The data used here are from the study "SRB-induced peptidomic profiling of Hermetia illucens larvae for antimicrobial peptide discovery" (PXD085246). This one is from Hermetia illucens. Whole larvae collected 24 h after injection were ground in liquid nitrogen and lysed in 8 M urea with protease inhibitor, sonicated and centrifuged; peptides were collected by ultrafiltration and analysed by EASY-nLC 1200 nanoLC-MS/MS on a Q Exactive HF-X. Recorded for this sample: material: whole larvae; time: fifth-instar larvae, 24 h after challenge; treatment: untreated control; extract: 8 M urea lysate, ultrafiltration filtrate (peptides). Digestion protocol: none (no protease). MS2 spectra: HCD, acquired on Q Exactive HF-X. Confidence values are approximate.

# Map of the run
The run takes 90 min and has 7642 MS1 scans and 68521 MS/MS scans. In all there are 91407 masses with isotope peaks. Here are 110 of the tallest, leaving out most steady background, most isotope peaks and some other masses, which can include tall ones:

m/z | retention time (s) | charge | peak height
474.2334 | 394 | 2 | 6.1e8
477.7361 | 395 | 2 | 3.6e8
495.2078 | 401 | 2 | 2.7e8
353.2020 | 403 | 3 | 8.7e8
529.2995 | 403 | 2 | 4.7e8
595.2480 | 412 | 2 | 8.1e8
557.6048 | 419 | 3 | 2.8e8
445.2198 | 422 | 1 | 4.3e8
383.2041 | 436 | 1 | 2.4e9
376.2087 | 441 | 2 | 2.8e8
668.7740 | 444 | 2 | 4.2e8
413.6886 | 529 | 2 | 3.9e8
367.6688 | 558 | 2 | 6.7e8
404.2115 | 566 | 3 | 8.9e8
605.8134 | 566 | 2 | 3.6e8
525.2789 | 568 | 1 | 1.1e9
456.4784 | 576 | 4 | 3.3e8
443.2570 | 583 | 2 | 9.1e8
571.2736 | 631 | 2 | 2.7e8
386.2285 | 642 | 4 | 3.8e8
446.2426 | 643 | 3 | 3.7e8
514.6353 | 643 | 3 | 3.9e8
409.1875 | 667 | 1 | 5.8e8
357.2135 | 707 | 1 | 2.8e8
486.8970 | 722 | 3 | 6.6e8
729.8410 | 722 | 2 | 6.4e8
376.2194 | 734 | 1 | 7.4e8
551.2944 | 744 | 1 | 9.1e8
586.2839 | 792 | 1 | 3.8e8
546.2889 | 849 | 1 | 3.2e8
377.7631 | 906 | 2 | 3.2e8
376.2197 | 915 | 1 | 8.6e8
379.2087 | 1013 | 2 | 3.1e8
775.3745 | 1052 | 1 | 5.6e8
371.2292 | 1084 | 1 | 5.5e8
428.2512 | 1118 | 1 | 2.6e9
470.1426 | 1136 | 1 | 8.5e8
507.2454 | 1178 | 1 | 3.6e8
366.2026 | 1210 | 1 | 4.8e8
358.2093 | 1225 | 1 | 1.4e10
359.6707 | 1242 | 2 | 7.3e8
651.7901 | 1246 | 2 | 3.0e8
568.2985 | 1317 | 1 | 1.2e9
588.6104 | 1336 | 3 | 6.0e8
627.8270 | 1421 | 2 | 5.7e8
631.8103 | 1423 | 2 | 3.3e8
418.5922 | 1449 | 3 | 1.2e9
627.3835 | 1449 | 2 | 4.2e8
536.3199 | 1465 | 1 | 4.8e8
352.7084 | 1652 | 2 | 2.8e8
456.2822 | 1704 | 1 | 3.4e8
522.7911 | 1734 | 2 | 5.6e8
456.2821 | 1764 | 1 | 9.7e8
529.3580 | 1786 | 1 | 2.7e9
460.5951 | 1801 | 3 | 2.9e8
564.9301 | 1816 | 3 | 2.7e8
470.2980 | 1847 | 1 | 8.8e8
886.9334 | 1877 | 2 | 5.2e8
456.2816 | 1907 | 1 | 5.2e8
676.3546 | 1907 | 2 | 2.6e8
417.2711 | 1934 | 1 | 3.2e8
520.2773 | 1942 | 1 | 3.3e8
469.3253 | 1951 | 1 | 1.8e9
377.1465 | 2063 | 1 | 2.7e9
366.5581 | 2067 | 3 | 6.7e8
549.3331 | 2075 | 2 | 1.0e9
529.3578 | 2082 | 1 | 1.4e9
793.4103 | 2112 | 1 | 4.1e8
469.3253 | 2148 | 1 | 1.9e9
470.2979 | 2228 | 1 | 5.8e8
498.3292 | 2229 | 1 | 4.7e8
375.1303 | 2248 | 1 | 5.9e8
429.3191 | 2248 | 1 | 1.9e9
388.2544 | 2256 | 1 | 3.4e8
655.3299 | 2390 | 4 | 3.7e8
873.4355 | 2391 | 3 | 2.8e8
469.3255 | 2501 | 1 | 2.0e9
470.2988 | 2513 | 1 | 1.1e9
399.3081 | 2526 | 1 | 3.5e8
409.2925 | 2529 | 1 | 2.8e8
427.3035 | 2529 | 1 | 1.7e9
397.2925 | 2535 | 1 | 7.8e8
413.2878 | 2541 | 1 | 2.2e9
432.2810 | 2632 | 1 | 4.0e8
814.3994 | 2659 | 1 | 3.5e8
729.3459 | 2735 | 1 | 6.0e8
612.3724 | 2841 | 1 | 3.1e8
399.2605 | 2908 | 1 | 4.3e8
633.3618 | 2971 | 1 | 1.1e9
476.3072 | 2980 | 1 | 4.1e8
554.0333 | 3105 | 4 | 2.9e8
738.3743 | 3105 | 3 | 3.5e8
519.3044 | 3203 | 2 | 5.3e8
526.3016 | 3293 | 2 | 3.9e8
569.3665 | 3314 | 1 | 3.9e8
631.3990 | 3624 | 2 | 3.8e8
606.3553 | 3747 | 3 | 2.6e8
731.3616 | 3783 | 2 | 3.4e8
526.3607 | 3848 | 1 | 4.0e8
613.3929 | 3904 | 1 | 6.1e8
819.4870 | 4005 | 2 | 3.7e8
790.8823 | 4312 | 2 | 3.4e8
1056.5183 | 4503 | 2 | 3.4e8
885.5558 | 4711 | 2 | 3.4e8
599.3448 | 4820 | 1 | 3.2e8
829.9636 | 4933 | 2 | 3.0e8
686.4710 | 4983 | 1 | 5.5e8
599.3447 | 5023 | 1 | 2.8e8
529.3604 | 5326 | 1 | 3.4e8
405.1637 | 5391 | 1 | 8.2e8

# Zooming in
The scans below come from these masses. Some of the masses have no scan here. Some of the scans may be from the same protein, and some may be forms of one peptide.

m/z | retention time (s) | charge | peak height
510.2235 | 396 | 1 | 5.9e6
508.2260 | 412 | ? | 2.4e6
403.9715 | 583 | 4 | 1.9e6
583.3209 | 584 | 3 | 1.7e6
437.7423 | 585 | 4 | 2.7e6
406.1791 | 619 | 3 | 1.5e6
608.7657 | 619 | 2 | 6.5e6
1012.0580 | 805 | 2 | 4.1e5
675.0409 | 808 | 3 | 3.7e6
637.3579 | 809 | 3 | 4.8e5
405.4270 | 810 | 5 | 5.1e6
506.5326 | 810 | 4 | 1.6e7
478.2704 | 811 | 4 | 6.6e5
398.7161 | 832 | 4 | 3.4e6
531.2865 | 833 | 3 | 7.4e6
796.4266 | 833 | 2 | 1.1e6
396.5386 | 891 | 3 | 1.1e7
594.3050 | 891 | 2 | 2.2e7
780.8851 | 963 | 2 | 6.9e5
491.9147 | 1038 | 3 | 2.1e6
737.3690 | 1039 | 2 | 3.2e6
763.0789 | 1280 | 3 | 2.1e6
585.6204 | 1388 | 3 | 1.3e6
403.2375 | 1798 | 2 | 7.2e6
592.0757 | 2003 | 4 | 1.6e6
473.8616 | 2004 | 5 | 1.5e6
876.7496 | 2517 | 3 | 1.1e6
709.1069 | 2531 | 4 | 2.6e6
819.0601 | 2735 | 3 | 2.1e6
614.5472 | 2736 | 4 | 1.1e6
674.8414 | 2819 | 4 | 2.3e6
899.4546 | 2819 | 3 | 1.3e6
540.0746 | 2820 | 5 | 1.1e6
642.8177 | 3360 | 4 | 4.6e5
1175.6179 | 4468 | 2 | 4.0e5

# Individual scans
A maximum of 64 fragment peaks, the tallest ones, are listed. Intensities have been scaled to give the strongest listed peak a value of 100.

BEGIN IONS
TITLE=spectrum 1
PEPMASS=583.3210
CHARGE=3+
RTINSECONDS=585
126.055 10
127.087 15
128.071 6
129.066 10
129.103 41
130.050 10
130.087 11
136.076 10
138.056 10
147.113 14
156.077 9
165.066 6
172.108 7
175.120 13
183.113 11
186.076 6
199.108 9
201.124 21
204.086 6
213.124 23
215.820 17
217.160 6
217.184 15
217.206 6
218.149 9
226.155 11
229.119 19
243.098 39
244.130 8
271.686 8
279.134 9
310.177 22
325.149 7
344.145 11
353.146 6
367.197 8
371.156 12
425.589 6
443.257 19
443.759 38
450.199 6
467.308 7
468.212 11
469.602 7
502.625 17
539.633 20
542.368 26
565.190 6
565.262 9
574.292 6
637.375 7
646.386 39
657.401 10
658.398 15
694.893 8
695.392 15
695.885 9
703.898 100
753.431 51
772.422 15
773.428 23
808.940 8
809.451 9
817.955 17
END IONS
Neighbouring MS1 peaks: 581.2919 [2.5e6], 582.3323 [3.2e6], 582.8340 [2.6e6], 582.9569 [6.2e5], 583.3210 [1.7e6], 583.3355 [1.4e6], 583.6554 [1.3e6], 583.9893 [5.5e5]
Assigned peaks:
175.120,y1
467.308,y7++
646.386,y10++
703.898,y11++
469.602,y11+++
753.431,y12++
502.625,y12+++
817.955,y13++
243.098,b2
637.375,y10-H2O++
694.893,y11-H2O++
344.145,int EVD
Candidate sequences: {"[Acetyl]-AEVDETQKKKRAFR": 0.90}
From: 40S ribosomal protein S15 (HERILL_LOCUS1329, A0A7R8YLZ1)

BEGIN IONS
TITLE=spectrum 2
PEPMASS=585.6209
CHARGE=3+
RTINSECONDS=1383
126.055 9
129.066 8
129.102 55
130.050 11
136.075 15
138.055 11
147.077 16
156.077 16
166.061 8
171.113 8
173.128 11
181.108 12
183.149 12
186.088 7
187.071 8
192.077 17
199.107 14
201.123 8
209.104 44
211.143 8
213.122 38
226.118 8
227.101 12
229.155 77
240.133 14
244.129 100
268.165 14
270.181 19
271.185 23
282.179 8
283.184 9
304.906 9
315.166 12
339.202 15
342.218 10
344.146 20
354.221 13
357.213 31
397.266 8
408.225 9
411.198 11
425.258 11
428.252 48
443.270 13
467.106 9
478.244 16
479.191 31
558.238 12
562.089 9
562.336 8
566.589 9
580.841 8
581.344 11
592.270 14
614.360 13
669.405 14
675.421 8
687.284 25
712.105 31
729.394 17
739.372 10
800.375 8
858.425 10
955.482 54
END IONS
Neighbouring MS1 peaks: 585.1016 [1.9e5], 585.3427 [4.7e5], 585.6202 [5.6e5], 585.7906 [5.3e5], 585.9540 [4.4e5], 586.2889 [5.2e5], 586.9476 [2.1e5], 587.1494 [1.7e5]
Assigned peaks:
614.360,y5
729.394,y6
858.425,y7
955.482,y8
478.244,y8++
209.104,b2
558.238,b5
687.284,b6
344.146,b6++
800.375,b7
199.107,y2-H2O
181.108,a2
479.191,int PDHE
592.270,int PDHEI
739.372,int PEDQLR
Candidate sequences: {"AHPDHEIPEDQLRPT": 0.99}
From: Pupal cuticle protein Edg-78E (HERILL_LOCUS5468, A0A7R8UKP7)

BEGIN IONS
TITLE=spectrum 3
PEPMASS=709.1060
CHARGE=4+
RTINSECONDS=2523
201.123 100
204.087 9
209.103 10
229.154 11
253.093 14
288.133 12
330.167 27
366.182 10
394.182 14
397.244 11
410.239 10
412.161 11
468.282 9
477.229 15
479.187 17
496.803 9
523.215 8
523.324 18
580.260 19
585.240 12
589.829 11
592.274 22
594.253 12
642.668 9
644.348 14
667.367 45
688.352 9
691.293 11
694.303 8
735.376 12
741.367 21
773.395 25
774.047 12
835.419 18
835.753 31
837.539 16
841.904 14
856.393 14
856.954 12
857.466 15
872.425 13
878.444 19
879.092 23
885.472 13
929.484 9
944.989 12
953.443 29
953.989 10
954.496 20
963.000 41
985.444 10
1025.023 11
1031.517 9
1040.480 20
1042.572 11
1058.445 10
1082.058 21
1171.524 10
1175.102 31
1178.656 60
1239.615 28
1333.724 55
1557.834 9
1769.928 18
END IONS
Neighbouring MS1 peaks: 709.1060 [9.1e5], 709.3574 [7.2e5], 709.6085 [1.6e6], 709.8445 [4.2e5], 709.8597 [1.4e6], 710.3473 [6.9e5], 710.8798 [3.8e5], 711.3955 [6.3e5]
Assigned peaks:
496.803,y8++
1333.724,y11
667.367,y11++
856.954,y14++
963.000,y16++
1031.517,y17++
735.376,y19+++
773.395,y20+++
835.419,y21+++
878.444,y22+++
201.123,b2
330.167,b3
694.303,b12++
985.444,b17++
1557.834,y13-H2O
953.989,y16-H2O++
954.496,y16-NH3++
394.182,int NAAH
479.187,int PDHE
592.274,int PDHEI
835.753,y21+++ M+1
Candidate sequences: {"SLEWNAAHPDHEIPEDQLRPTLKH": 0.90}
From: Pupal cuticle protein Edg-78E (HERILL_LOCUS5468, A0A7R8UKP7)

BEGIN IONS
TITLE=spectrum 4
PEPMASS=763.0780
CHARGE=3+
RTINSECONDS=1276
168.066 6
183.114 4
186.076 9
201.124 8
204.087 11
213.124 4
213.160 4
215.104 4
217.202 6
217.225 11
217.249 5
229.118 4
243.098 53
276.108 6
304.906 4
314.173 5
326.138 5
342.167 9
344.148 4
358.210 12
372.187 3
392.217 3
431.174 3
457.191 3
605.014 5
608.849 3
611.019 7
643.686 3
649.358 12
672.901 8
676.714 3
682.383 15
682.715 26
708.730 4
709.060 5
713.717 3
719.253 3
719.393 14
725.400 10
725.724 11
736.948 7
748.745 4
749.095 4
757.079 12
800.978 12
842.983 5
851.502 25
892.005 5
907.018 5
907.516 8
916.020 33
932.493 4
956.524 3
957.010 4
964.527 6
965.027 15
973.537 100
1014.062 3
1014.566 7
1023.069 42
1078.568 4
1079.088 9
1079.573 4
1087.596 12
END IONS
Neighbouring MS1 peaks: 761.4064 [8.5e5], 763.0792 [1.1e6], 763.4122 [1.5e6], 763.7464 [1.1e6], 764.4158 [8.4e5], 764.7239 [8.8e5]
Relative to scan 1, the neutral mass is about 539.27 Da heavier. Shared peaks include scan 1's b2. Moved by the same mass, divided by the ion's charge: that scan's y7++ to 736.948 (y11++ here), y10++ to 916.020 (y14++ here), y11++ to 973.537 (y15++ here), y11+++ to 649.358 (y15+++ here), y12++ to 1023.069 (y16++ here).
Assigned peaks:
932.493,y7
608.849,y9++
672.901,y10++
736.948,y11++
800.978,y12++
851.502,y13++
916.020,y14++
973.537,y15++
649.358,y15+++
1023.069,y16++
682.383,y16+++
1087.596,y17++
725.400,y17+++
243.098,b2
342.167,b3
457.191,b4
842.983,y13-NH3++
907.018,y14-H2O++
907.516,y14-NH3++
964.527,y15-H2O++
965.027,y15-NH3++
1014.062,y16-H2O++
1014.566,y16-NH3++
1079.088,y17-NH3++
215.104,a2
314.173,a3
757.079,precursor-H2O+++
201.124,int EV-CO
229.118,int EV
326.138,int EVD-H2O
344.148,int EVD
358.210,int TQK
682.715,y16+++ M+1
Candidate sequences: {"[Acetyl]-AEVDETQKKKRAFRKFTY": 0.99}
From: 40S ribosomal protein S15 (HERILL_LOCUS1329, A0A7R8YLZ1)

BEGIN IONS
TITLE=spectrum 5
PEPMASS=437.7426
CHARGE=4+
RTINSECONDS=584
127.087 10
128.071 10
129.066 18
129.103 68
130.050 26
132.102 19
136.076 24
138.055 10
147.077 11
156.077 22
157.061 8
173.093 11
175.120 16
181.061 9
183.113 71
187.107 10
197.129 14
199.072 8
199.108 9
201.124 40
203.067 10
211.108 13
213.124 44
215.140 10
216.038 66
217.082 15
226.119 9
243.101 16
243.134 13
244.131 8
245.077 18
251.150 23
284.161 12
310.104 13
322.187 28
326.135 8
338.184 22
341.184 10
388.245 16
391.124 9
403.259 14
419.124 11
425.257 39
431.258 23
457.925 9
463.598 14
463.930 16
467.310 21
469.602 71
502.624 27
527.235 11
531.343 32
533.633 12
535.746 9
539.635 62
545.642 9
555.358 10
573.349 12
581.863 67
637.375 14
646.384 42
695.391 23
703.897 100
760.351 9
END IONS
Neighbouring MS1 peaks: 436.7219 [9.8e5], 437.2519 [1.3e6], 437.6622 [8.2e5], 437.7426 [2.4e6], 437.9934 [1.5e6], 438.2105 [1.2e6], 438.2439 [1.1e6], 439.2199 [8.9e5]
Same neutral mass as scan 1, at another charge and at about the same time. The peaks in common include that scan's b2, y1, y7++, y10++, y11++, y11+++ and y12+++.
Assigned peaks:
175.120,y1
322.187,y2
403.259,y6++
467.310,y7++
531.343,y8++
581.863,y9++
388.245,y9+++
646.384,y10++
431.258,y10+++
703.897,y11++
469.602,y11+++
502.624,y12+++
545.642,y13+++
243.101,b2
573.349,y9-NH3++
637.375,y10-H2O++
695.391,y11-NH3++
Candidate sequences: {"[Acetyl]-AEVDETQKKKRAFR": 0.99}
From: 40S ribosomal protein S15 (HERILL_LOCUS1329, A0A7R8YLZ1)

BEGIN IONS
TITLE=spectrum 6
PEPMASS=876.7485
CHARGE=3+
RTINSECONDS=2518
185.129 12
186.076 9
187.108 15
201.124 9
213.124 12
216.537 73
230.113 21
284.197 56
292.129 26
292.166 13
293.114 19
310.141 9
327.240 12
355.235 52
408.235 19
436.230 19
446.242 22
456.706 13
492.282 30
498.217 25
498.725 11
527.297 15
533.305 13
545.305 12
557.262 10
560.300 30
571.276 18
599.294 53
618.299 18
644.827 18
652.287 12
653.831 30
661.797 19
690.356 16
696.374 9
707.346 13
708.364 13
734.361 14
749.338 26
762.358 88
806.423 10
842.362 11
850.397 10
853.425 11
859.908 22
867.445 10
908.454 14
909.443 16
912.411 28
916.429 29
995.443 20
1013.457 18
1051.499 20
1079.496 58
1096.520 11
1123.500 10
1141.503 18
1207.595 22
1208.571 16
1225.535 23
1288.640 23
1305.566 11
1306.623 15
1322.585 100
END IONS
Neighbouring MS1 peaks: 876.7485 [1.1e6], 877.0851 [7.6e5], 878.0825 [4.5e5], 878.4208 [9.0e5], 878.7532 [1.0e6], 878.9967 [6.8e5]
Assigned peaks:
310.141,y2
842.362,y6
1225.535,y10
1322.585,y11
661.797,y11++
185.129,b2
436.230,b4
599.294,b5
762.358,b6
916.429,b8
1079.496,b9
1207.595,b10
653.831,b11++
292.129,y2-H2O
293.114,y2-NH3
1305.566,y11-NH3
1288.640,b11-H2O
644.827,b11-H2O++
408.235,a4
734.361,a6
1051.499,a9
446.242,int PGYK
545.305,int PGYKV
618.299,int PPGTQH
652.287,int PGTQHM
Candidate sequences: {"ALNHYYPGYKVPPGTQHMYTQY": 0.99}
From: Uncharacterized protein (HERILL_LOCUS4979, A0A7R8UJX2)

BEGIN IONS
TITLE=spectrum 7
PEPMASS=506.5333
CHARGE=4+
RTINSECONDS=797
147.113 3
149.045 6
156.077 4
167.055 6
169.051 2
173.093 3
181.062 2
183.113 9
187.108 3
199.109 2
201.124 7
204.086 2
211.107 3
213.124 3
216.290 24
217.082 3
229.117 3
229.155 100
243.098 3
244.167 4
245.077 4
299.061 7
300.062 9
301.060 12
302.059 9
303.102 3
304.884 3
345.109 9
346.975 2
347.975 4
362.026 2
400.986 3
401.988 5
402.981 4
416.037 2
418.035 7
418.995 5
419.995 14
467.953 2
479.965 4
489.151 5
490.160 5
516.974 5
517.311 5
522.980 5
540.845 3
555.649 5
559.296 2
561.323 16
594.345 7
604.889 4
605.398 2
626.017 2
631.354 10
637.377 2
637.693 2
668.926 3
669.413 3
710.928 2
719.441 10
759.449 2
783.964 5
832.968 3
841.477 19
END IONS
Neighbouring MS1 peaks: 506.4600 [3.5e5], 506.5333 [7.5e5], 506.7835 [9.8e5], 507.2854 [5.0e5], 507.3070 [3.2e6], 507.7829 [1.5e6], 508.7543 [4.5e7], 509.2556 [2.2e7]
Compared with scan 4, the neutral mass is about 264.11 Da lighter. Recurring here: scan 4's b2. Moved by the same mass, divided by the ion's charge: scan 4's y10++ to 540.845 (y8++ here), y11++ to 604.889 (y9++ here), y12++ to 668.926 (y10++ here), y13++ to 719.441 (y11++ here), y14++ to 783.964 (y12++ here).
Assigned peaks:
540.845,y8++
604.889,y9++
668.926,y10++
719.441,y11++
479.965,y11+++
783.964,y12++
522.980,y12+++
841.477,y13++
561.323,y13+++
594.345,y14+++
243.098,b2
710.928,y11-NH3++
832.968,y13-NH3++
Candidate sequences: {"[Acetyl]-AEVDETQKKKRAFRKF": 0.90}
From: 40S ribosomal protein S15 (HERILL_LOCUS1329, A0A7R8YLZ1)

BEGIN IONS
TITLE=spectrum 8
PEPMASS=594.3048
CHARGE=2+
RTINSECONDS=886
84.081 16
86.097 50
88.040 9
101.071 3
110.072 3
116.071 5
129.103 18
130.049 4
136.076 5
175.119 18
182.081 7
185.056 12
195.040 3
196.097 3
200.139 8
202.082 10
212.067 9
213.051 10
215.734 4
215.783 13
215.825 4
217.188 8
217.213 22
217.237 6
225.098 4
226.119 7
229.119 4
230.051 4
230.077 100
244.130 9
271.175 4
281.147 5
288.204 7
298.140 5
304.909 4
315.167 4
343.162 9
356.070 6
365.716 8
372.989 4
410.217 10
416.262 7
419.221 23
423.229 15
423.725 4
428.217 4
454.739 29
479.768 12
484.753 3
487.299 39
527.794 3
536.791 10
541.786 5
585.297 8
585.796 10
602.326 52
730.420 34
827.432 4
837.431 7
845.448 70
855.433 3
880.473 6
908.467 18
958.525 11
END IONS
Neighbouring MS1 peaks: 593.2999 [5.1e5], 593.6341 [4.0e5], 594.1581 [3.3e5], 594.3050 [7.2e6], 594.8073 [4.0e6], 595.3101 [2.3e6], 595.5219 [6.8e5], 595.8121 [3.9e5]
Assigned peaks:
175.119,y1
288.204,y2
416.262,y3
487.299,y4
602.326,y5
730.420,y6
365.716,y6++
845.448,y7
423.229,y7++
958.525,y8
479.768,y8++
536.791,y9++
230.077,b2
343.162,b3
271.175,y2-NH3
827.432,y7-H2O
212.067,b2-H2O
213.051,b2-NH3
88.040,a1
202.082,a2
315.167,a3
585.297,precursor-H2O++
585.796,precursor-NH3++
229.119,int ID
244.130,int DK
428.217,int DAQI
84.081,immonium K-NH3
86.097,immonium L/I
101.071,immonium Q
Candidate sequences: {"DNIDKDAQIR": 0.99}
From: Pupal cuticle protein Edg-78E (HERILL_LOCUS5468, A0A7R8UKP7)

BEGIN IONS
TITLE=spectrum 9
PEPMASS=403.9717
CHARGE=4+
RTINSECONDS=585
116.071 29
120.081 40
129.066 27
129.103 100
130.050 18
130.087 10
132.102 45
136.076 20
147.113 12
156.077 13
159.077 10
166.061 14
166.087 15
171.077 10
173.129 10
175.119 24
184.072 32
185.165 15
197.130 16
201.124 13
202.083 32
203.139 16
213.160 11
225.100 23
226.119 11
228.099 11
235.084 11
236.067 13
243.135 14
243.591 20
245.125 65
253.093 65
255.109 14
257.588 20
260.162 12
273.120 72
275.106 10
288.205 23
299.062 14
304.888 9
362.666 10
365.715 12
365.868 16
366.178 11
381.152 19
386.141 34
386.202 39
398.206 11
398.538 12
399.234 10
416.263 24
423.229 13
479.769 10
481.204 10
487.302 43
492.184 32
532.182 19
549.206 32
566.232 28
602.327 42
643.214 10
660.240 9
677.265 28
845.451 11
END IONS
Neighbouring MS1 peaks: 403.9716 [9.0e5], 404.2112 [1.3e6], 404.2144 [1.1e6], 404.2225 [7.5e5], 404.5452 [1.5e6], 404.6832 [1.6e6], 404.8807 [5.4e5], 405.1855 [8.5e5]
Against scan 8, the neutral mass is about 425.26 Da heavier. Shared peaks include that scan's y2, y3, y4, y5, y6++, y7, y7++ and y8++.
Assigned peaks:
175.119,y1
288.205,y2
416.263,y3
487.302,y4
602.327,y5
365.715,y6++
845.451,y7
423.229,y7++
479.769,y8++
399.234,y3-NH3
Candidate sequences: {"ALVAADNIDKDAQIR": 0.90}
From: Pupal cuticle protein Edg-78E (HERILL_LOCUS5468, A0A7R8UKP7)

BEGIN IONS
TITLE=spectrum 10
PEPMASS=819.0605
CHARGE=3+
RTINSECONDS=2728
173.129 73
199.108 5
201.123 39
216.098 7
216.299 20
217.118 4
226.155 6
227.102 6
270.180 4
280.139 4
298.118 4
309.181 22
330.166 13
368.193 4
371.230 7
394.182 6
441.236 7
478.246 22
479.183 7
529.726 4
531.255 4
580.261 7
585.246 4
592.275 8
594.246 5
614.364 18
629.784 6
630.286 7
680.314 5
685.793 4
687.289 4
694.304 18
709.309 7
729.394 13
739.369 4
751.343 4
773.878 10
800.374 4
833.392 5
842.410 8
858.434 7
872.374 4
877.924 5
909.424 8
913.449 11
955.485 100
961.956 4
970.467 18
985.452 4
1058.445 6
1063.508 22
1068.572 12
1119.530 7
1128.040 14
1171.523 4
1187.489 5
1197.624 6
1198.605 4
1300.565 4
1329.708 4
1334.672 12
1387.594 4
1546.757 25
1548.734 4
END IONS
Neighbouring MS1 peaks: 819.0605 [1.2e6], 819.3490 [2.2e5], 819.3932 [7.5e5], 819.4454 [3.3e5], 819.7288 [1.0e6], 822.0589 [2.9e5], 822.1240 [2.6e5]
Against scan 3, this peptide measures about 378.24 Da lighter. Shared peaks include that scan's b2, b3 and b12++. Moved by the same mass, divided by the ion's charge: scan 3's y11 to 955.485 (y8 here), y11++ to 478.246 (y8++ here), y16++ to 773.878 (y13++ here), y17++ to 842.410 (y14++ here).
Assigned peaks:
217.118,y2
614.364,y5
729.394,y6
858.434,y7
955.485,y8
478.246,y8++
1068.572,y9
1197.624,y10
1334.672,y11
1546.757,y13
773.878,y13++
842.410,y14++
877.924,y15++
913.449,y16++
970.467,y17++
1063.508,y18++
1128.040,y19++
201.123,b2
330.166,b3
630.286,b5
909.424,b8
629.784,b11++
1387.594,b12
694.304,b12++
199.108,y2-H2O
961.956,y17-NH3++
1119.530,y19-NH3++
685.793,b12-NH3++
173.129,a2
227.102,int PE
280.139,int AAH
394.182,int NAAH
592.275,int PDHEI
Candidate sequences: {"SLEWNAAHPDHEIPEDQLRPT": 0.99}
From: Pupal cuticle protein Edg-78E (HERILL_LOCUS5468, A0A7R8UKP7)

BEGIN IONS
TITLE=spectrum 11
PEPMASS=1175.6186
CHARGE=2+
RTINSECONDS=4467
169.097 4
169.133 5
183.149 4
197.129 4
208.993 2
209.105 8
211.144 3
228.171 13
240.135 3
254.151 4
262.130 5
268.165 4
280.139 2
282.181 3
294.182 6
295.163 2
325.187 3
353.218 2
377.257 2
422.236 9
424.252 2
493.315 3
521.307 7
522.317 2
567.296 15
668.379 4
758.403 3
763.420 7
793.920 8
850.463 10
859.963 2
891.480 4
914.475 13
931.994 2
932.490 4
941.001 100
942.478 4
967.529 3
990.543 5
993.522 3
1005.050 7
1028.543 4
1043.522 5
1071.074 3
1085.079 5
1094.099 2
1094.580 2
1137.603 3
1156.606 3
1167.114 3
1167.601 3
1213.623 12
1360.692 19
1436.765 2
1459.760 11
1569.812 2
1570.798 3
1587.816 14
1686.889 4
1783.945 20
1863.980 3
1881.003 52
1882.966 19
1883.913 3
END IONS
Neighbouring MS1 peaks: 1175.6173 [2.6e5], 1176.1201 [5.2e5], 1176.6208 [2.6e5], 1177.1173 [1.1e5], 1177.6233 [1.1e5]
Assigned peaks:
295.163,y2
914.475,y8
1043.522,y9
1156.606,y10
1213.623,y11
1360.692,y12
1459.760,y13
1587.816,y14
1686.889,y15
1783.945,y16
1881.003,y17
941.001,y17++
1005.050,y18++
567.296,b5
763.420,b7
891.480,b8
990.543,b9
1137.603,b10
1436.765,b13
1028.543,b19++
1085.079,b20++
1569.812,y14-H2O
1570.798,y14-NH3
1863.980,y17-NH3
931.994,y17-H2O++
932.490,y17-NH3++
1167.114,precursor-NH3++
169.133,int PV-CO
197.129,int PV
228.171,int VK
294.182,int PPV
325.187,int PVQ
521.307,int PPVQV
668.379,int PPVQVF
Candidate sequences: {"[Gln->pyro-Glu]-QMVKPPVQVFGLEGRYATALY": 0.99}
From: Oligomycin sensitivity conferral protein (HERILL_LOCUS16003, A0A7R8V6B5)

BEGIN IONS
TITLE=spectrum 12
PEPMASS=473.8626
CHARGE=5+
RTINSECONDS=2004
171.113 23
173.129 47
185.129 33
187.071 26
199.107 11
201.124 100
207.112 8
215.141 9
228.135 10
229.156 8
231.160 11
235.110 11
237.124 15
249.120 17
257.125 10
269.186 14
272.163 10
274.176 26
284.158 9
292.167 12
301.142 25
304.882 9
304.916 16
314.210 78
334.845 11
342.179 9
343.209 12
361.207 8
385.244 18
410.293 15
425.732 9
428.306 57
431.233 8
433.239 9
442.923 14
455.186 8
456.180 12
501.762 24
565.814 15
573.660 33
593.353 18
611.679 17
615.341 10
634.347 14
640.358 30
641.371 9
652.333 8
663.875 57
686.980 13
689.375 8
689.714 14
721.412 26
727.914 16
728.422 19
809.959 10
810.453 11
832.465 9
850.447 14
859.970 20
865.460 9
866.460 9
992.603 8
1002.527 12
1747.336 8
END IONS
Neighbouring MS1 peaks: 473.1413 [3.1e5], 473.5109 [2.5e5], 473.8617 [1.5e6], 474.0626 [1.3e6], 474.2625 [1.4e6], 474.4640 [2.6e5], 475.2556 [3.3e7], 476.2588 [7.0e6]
Assigned peaks:
257.125,y2
652.333,y7
865.460,y9
433.239,y9++
1002.527,y10
501.762,y10++
334.845,y10+++
565.814,y11++
615.341,y12++
663.875,y13++
442.923,y13+++
727.914,y14++
859.970,y16++
573.660,y16+++
640.358,y18+++
689.375,y19+++
171.113,b2
272.163,a3
228.135,int GIG
689.714,y19+++ M+1
728.422,y14++ M+1
866.460,y9 M+1
Candidate sequences: {"LGEFSLTYKPVKHGRPGIGATH": 0.99}
From: 40S ribosomal protein S15 (HERILL_LOCUS1329, A0A7R8YLZ1)

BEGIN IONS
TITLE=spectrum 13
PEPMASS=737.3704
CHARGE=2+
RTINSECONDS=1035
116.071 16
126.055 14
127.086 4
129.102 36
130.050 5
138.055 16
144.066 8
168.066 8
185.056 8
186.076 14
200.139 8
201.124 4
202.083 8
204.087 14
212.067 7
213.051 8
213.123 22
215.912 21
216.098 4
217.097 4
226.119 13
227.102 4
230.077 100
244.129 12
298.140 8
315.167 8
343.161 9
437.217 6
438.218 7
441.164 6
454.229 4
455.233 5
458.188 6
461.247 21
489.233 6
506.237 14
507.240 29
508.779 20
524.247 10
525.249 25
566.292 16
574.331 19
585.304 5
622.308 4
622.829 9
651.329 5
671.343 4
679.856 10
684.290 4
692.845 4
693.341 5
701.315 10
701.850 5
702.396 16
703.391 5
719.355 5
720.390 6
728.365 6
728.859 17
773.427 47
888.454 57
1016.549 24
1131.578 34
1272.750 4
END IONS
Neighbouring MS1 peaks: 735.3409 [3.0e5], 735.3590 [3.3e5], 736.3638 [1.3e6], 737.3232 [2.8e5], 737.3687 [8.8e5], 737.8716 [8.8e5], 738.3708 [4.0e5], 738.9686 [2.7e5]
Compared with scan 8, the neutral mass is about 286.13 Da heavier. Recurring here: scan 8's b2 and b3. Shifted by that mass: that scan's y1 to 461.247 (y4 here), y2 to 574.331 (y5 here), y3 to 702.396 (y6 here), y4 to 773.427 (y7 here), y5 to 888.454 (y8 here).
Assigned peaks:
461.247,y4
574.331,y5
702.396,y6
773.427,y7
888.454,y8
1016.549,y9
508.779,y9++
1131.578,y10
566.292,y10++
622.829,y11++
679.856,y12++
230.077,b2
343.161,b3
458.188,b4
701.315,b6
585.304,b10++
692.845,b12++
671.343,y12-NH3++
212.067,b2-H2O
213.051,b2-NH3
441.164,b4-NH3
684.290,b6-NH3
202.083,a2
315.167,a3
728.365,precursor-H2O++
728.859,precursor-NH3++
216.098,int SQ
244.129,int DK
693.341,b12++ M+1
Candidate sequences: {"DNIDKDAQIRSQA": 0.99}
From: Pupal cuticle protein Edg-78E (HERILL_LOCUS5468, A0A7R8UKP7)

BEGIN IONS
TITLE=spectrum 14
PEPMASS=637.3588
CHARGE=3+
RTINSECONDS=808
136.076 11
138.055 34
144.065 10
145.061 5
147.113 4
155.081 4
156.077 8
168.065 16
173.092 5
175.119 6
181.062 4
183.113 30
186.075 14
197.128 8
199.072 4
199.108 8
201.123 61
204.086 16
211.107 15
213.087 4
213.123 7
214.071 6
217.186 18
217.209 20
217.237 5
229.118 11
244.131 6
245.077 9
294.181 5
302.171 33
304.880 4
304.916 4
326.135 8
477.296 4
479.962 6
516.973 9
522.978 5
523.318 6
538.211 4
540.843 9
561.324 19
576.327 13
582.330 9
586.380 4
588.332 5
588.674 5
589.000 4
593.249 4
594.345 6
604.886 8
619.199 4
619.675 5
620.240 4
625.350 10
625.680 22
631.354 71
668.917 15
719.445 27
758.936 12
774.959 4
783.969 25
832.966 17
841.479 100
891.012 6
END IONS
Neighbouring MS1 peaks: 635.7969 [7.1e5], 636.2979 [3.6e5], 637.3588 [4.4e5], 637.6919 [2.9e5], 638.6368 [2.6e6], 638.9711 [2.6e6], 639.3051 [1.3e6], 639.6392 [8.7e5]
Against scan 7, the neutral mass is about 113.05 Da lighter. Recurring here: that scan's y9++, y10++, y11++, y12++, y12+++, y13++, y13+++ and y14+++.
Assigned peaks:
294.181,y2
540.843,y8++
604.886,y9++
668.917,y10++
719.445,y11++
783.969,y12++
522.978,y12+++
841.479,y13++
561.324,y13+++
891.012,y14++
594.345,y14+++
229.118,b2
774.959,y12-H2O++
832.966,y13-NH3++
211.107,b2-H2O
326.135,b3-H2O
201.123,a2
631.354,precursor-H2O+++
245.077,int DE
Candidate sequences: {"EVDETQKKKRAFRKF": 0.99}
From: 40S ribosomal protein S15 (HERILL_LOCUS1329, A0A7R8YLZ1)

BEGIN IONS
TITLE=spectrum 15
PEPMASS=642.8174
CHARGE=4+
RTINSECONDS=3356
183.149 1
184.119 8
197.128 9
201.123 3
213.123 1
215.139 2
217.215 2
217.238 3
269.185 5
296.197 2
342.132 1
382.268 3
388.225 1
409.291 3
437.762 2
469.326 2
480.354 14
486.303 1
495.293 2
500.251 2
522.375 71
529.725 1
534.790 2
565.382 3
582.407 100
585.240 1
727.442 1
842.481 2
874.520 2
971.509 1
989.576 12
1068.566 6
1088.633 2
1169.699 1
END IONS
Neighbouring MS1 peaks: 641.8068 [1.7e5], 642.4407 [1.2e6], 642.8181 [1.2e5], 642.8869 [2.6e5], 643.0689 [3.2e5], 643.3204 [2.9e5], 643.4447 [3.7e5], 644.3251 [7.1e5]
Relative to scan 10, the neutral mass is about 113.08 Da heavier. Shared peaks include that scan's b2. Moved by the same mass, divided by the ion's charge: scan 10's y5 to 727.442 (y6 here), y6 to 842.481 (y7 here), y7 to 971.509 (y8 here), y8 to 1068.566 (y9 here), y8++ to 534.790 (y9++ here).
Assigned peaks:
486.303,y4
727.442,y6
842.481,y7
971.509,y8
1068.566,y9
534.790,y9++
201.123,b2
215.139,y2-H2O
Candidate sequences: {"SLEWNAAHPDHEIPEDQLRPTL": 0.90}
From: Pupal cuticle protein Edg-78E (HERILL_LOCUS5468, A0A7R8UKP7)

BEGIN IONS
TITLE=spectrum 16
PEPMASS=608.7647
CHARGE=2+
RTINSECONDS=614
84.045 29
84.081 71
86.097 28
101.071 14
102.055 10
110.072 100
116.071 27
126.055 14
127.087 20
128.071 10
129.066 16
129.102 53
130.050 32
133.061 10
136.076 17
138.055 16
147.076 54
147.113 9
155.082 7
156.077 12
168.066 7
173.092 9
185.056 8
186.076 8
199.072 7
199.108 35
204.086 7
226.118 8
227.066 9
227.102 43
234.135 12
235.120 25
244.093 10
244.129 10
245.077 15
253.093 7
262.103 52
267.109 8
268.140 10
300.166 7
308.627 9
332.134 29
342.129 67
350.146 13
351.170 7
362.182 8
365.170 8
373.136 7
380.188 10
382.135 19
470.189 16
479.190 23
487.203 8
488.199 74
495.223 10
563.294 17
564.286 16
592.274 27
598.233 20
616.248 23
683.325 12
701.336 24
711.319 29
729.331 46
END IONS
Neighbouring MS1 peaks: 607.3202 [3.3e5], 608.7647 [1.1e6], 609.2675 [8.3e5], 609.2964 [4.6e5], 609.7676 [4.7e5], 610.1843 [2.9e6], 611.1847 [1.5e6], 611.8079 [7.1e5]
Assigned peaks:
147.076,y1
262.103,y2
488.199,y4
235.120,b2
350.146,b3
487.203,b4
616.248,b5
308.627,b5++
729.331,b6
365.170,b6++
129.066,y1-H2O
130.050,y1-NH3
244.093,y2-H2O
245.077,y2-NH3
373.136,y3-H2O
470.189,y4-H2O
332.134,b3-H2O
598.233,b5-H2O
711.319,b6-H2O
701.336,a6
199.108,int PE-CO
227.102,int PE
253.093,int DH
267.109,int HE
342.129,int PED
382.135,int DHE
479.190,int PDHE
495.223,int DHEI
592.274,int PDHEI
84.045,immonium E-H2O
86.097,immonium L/I
101.071,immonium Q
102.055,immonium E
110.072,immonium H
Candidate sequences: {"HPDHEIPEDQ": 0.99}
From: Pupal cuticle protein Edg-78E (HERILL_LOCUS5468, A0A7R8UKP7)

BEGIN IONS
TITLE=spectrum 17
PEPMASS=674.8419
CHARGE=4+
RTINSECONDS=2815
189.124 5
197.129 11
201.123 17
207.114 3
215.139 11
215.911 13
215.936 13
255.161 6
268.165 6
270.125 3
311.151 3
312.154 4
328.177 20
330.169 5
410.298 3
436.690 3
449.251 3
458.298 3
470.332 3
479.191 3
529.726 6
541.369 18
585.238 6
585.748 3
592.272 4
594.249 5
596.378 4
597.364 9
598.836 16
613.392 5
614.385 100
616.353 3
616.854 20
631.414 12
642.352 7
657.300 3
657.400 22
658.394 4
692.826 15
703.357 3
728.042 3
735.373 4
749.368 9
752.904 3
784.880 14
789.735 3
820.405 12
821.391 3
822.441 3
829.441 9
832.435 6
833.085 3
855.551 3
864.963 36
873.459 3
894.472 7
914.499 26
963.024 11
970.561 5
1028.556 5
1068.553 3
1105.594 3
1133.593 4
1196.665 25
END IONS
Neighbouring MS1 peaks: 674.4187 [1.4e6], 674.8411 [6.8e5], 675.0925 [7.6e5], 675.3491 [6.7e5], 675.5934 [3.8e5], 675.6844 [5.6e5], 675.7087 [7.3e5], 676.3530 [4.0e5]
Against scan 15, the neutral mass is about 128.10 Da heavier. The peaks in common include scan 15's b2. Moved by the same mass, divided by the ion's charge: scan 15's y6 to 855.551 (y7 here), y7 to 970.561 (y8 here), y9 to 1196.665 (y10 here), y9++ to 598.836 (y10++ here).
Assigned peaks:
458.298,y4
855.551,y7
970.561,y8
1196.665,y10
598.836,y10++
894.472,y15++
789.735,y20+++
201.123,b2
330.169,b3
657.300,b17+++
596.378,y5-H2O
597.364,y5-NH3
312.154,b3-H2O
Candidate sequences: {"SLEWNAAHPDHEIPEDQLRPTLK": 0.90}
From: Pupal cuticle protein Edg-78E (HERILL_LOCUS5468, A0A7R8UKP7)

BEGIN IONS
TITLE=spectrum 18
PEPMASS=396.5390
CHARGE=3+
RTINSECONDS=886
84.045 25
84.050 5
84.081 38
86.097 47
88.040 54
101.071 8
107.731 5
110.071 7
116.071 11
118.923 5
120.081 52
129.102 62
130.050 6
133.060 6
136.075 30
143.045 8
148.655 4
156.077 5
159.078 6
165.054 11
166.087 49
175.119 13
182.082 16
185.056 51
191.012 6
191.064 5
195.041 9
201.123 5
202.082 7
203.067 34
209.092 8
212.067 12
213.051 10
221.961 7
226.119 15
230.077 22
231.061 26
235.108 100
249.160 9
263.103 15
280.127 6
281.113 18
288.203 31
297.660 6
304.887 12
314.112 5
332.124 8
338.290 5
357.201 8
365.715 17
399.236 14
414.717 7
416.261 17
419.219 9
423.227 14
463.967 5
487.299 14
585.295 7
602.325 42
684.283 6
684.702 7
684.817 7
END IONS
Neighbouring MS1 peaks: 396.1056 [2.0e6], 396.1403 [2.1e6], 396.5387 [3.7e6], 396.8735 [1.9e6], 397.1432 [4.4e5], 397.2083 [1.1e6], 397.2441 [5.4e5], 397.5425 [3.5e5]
Same neutral mass as scan 8, in a different charge state and at about the same time. The peaks in common include that scan's b2, y1, y2, y3, y4, y5, y6++ and y7++.
Assigned peaks:
175.119,y1
288.203,y2
416.261,y3
487.299,y4
602.325,y5
365.715,y6++
423.227,y7++
230.077,b2
399.236,y3-NH3
585.295,y5-NH3
357.201,y6-NH3++
414.717,y7-NH3++
212.067,b2-H2O
213.051,b2-NH3
684.283,b6-NH3
88.040,a1
202.082,a2
84.045,immonium Q-NH3
84.081,immonium K-NH3
86.097,immonium L/I
101.071,immonium Q
Candidate sequences: {"DNIDKDAQIR": 0.99}
From: Pupal cuticle protein Edg-78E (HERILL_LOCUS5468, A0A7R8UKP7)

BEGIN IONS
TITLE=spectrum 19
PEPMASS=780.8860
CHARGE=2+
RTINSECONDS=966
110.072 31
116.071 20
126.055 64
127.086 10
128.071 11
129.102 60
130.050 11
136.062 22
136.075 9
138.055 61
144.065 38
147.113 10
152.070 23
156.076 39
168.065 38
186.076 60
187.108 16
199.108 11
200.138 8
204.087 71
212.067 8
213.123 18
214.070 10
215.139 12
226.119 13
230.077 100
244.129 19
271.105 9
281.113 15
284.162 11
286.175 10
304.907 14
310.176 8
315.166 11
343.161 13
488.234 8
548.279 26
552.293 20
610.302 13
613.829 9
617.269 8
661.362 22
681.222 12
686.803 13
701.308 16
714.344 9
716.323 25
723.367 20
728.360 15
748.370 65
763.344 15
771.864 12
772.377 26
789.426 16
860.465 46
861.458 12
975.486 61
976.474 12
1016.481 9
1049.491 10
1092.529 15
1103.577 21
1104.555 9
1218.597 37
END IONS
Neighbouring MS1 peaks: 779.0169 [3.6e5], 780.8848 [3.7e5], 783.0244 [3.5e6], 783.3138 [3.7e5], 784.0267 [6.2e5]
Against scan 13, the neutral mass is about 87.03 Da heavier. The peaks in common include scan 13's b2, b3 and b6. Shifted by that mass: that scan's y4 to 548.279 (y5 here), y5 to 661.362 (y6 here), y6 to 789.426 (y7 here), y7 to 860.465 (y8 here), y8 to 975.486 (y9 here).
Assigned peaks:
548.279,y5
661.362,y6
789.426,y7
860.465,y8
975.486,y9
1103.577,y10
552.293,y10++
1218.597,y11
723.367,y13++
230.077,b2
343.161,b3
701.308,b6
728.360,b13++
212.067,b2-H2O
315.166,a3
771.864,precursor-H2O++
772.377,precursor-NH3++
Candidate sequences: {"DNIDKDAQIRSQAS": 0.99}
From: Pupal cuticle protein Edg-78E (HERILL_LOCUS5468, A0A7R8UKP7)

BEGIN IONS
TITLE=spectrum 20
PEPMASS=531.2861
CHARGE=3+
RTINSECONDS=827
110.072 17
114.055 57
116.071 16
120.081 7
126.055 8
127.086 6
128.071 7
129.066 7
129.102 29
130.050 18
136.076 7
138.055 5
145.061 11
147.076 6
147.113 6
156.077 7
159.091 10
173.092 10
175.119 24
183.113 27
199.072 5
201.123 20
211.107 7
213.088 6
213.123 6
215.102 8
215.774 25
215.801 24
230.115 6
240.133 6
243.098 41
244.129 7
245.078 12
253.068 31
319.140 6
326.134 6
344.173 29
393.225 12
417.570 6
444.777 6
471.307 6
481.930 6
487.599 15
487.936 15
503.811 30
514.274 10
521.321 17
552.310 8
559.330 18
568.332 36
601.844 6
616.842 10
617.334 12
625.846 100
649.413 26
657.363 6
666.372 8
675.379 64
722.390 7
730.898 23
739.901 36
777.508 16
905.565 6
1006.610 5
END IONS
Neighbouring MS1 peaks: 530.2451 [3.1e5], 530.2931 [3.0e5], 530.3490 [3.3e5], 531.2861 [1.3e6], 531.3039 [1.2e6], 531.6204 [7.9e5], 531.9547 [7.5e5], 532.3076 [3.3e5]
Against scan 1, the neutral mass is about 156.10 Da lighter. Shared peaks include that scan's b2. Moved by the same mass, divided by the ion's charge: scan 1's y10++ to 568.332 (y9++ here), y11++ to 625.846 (y10++ here), y12++ to 675.379 (y11++ here), y13++ to 739.901 (y12++ here).
Assigned peaks:
393.225,y3
521.321,y4
649.413,y5
777.508,y6
905.565,y7
1006.610,y8
503.811,y8++
568.332,y9++
625.846,y10++
675.379,y11++
739.901,y12++
114.055,b1
243.098,b2
444.777,y7-NH3++
559.330,y9-H2O++
616.842,y10-H2O++
617.334,y10-NH3++
666.372,y11-H2O++
730.898,y12-H2O++
215.102,a2
230.115,int TQ
245.078,int DE
120.081,immonium F
Candidate sequences: {"[Acetyl]-AEVDETQKKKRAF": 0.99}
From: 40S ribosomal protein S15 (HERILL_LOCUS1329, A0A7R8YLZ1)

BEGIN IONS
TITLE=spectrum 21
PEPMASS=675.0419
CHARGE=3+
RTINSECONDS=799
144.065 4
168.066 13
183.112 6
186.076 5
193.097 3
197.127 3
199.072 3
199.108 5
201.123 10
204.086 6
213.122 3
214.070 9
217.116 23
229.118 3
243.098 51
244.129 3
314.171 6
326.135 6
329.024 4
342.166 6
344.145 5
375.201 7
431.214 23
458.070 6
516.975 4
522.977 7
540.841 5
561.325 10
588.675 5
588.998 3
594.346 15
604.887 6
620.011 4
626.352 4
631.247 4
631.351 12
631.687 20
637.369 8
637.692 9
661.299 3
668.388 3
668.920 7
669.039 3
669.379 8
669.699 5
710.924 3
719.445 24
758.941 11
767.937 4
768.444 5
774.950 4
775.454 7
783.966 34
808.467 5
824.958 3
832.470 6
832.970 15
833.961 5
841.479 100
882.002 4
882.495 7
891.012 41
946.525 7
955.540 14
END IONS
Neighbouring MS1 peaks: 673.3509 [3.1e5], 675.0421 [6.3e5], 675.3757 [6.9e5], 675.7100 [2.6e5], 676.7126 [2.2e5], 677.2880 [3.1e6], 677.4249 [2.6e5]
Same neutral mass as scan 7, at another charge and at about the same time. Shared peaks include that scan's y8++, y9++, y10++, y11++, y12++, y13++, y13+++ and y14+++.
Assigned peaks:
668.388,y5
540.841,y8++
604.887,y9++
668.920,y10++
719.445,y11++
783.966,y12++
841.479,y13++
561.325,y13+++
891.012,y14++
594.346,y14+++
955.540,y15++
243.098,b2
342.166,b3
775.454,y12-NH3++
832.470,y13-H2O++
832.970,y13-NH3++
882.002,y14-H2O++
882.495,y14-NH3++
946.525,y15-H2O++
314.171,a3
669.039,precursor-H2O+++
201.123,int EV-CO
229.118,int EV
326.135,int EVD-H2O
344.145,int EVD
Candidate sequences: {"[Acetyl]-AEVDETQKKKRAFRKF": 0.99}
From: 40S ribosomal protein S15 (HERILL_LOCUS1329, A0A7R8YLZ1)

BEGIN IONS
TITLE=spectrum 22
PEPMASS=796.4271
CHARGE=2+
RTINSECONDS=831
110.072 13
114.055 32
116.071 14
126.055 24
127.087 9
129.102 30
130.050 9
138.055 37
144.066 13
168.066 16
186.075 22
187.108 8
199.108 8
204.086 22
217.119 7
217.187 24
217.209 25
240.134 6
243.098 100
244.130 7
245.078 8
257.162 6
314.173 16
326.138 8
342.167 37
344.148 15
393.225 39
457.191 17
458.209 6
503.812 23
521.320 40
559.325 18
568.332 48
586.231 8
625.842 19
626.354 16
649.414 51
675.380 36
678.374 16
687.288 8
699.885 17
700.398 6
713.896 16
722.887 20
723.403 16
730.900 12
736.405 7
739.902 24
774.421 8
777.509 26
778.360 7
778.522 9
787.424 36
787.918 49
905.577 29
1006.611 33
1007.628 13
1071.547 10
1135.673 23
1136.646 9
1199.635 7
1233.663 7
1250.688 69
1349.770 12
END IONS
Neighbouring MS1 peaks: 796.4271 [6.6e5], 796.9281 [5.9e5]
Same neutral mass as scan 20, at another charge and at about the same time. The peaks in common include that scan's y6, y7, y8, y8++, y9++, y10++, y11++ and y12++.
Assigned peaks:
393.225,y3
521.320,y4
649.414,y5
777.509,y6
905.577,y7
1006.611,y8
503.812,y8++
1135.673,y9
568.332,y9++
1250.688,y10
625.842,y10++
1349.770,y11
675.380,y11++
739.902,y12++
114.055,b1
243.098,b2
342.167,b3
457.191,b4
586.231,b5
687.288,b6
1071.547,b9
1199.635,b10
678.374,b11++
713.896,b12++
559.325,y9-H2O++
1233.663,y10-NH3
730.900,y12-H2O++
314.173,a3
787.424,precursor-H2O++
787.918,precursor-NH3++
245.078,int DE
257.162,int QK
326.138,int EVD-H2O
344.148,int EVD
Candidate sequences: {"[Acetyl]-AEVDETQKKKRAF": 0.99}
From: 40S ribosomal protein S15 (HERILL_LOCUS1329, A0A7R8YLZ1)

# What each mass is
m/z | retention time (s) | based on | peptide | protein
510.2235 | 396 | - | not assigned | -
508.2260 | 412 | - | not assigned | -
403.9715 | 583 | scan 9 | ALVAADNIDKDAQIR | Pupal cuticle protein Edg-78E (A0A7R8UKP7)
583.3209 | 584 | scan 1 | [Acetyl]-AEVDETQKKKRAFR | 40S ribosomal protein S15 (A0A7R8YLZ1)
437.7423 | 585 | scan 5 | [Acetyl]-AEVDETQKKKRAFR | 40S ribosomal protein S15 (A0A7R8YLZ1)
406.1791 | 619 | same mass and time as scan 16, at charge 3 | HPDHEIPEDQ | Pupal cuticle protein Edg-78E (A0A7R8UKP7)
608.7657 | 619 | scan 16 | HPDHEIPEDQ | Pupal cuticle protein Edg-78E (A0A7R8UKP7)
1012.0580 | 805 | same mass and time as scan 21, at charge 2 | [Acetyl]-AEVDETQKKKRAFRKF | 40S ribosomal protein S15 (A0A7R8YLZ1)
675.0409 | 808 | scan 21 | [Acetyl]-AEVDETQKKKRAFRKF | 40S ribosomal protein S15 (A0A7R8YLZ1)
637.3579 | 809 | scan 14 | EVDETQKKKRAFRKF | 40S ribosomal protein S15 (A0A7R8YLZ1)
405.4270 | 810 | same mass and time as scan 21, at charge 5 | [Acetyl]-AEVDETQKKKRAFRKF | 40S ribosomal protein S15 (A0A7R8YLZ1)
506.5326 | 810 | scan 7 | [Acetyl]-AEVDETQKKKRAFRKF | 40S ribosomal protein S15 (A0A7R8YLZ1)
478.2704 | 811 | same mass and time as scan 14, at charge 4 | EVDETQKKKRAFRKF | 40S ribosomal protein S15 (A0A7R8YLZ1)
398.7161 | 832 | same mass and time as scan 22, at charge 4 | [Acetyl]-AEVDETQKKKRAF | 40S ribosomal protein S15 (A0A7R8YLZ1)
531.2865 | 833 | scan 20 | [Acetyl]-AEVDETQKKKRAF | 40S ribosomal protein S15 (A0A7R8YLZ1)
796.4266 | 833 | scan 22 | [Acetyl]-AEVDETQKKKRAF | 40S ribosomal protein S15 (A0A7R8YLZ1)
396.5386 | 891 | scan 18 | DNIDKDAQIR | Pupal cuticle protein Edg-78E (A0A7R8UKP7)
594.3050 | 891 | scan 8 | DNIDKDAQIR | Pupal cuticle protein Edg-78E (A0A7R8UKP7)
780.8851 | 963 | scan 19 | DNIDKDAQIRSQAS | Pupal cuticle protein Edg-78E (A0A7R8UKP7)
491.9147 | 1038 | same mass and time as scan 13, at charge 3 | DNIDKDAQIRSQA | Pupal cuticle protein Edg-78E (A0A7R8UKP7)
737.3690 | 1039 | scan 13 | DNIDKDAQIRSQA | Pupal cuticle protein Edg-78E (A0A7R8UKP7)
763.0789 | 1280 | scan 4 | [Acetyl]-AEVDETQKKKRAFRKFTY | 40S ribosomal protein S15 (A0A7R8YLZ1)
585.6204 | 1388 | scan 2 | AHPDHEIPEDQLRPT | Pupal cuticle protein Edg-78E (A0A7R8UKP7)
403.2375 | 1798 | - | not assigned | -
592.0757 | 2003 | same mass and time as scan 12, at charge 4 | LGEFSLTYKPVKHGRPGIGATH | 40S ribosomal protein S15 (A0A7R8YLZ1)
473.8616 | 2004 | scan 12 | LGEFSLTYKPVKHGRPGIGATH | 40S ribosomal protein S15 (A0A7R8YLZ1)
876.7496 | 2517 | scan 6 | ALNHYYPGYKVPPGTQHMYTQY | Uncharacterized protein (A0A7R8UJX2)
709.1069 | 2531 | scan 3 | SLEWNAAHPDHEIPEDQLRPTLKH | Pupal cuticle protein Edg-78E (A0A7R8UKP7)
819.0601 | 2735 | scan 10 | SLEWNAAHPDHEIPEDQLRPT | Pupal cuticle protein Edg-78E (A0A7R8UKP7)
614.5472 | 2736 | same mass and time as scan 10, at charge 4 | SLEWNAAHPDHEIPEDQLRPT | Pupal cuticle protein Edg-78E (A0A7R8UKP7)
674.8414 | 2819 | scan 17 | SLEWNAAHPDHEIPEDQLRPTLK | Pupal cuticle protein Edg-78E (A0A7R8UKP7)
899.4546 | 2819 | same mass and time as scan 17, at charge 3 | SLEWNAAHPDHEIPEDQLRPTLK | Pupal cuticle protein Edg-78E (A0A7R8UKP7)
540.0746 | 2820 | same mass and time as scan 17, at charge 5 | SLEWNAAHPDHEIPEDQLRPTLK | Pupal cuticle protein Edg-78E (A0A7R8UKP7)
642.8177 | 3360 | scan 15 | SLEWNAAHPDHEIPEDQLRPTL | Pupal cuticle protein Edg-78E (A0A7R8UKP7)
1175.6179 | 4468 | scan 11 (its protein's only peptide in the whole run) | [Gln->pyro-Glu]-QMVKPPVQVFGLEGRYATALY | Oligomycin sensitivity conferral protein (A0A7R8V6B5) (rests on one peptide)

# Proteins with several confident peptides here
- Scans 1, 4, 5, 7, 12, 14, 20, 21 and 22: 6 peptides of 40S ribosomal protein S15 (HERILL_LOCUS1329, A0A7R8YLZ1). These scans cover residues 2-19 and 118-139 of its 147 residues.
- Scans 2, 3, 8, 9, 10, 13, 15, 16, 17, 18 and 19: 10 peptides of Pupal cuticle protein Edg-78E (HERILL_LOCUS5468, A0A7R8UKP7). These scans cover residues 12-30 and 105-128 of its 129 residues.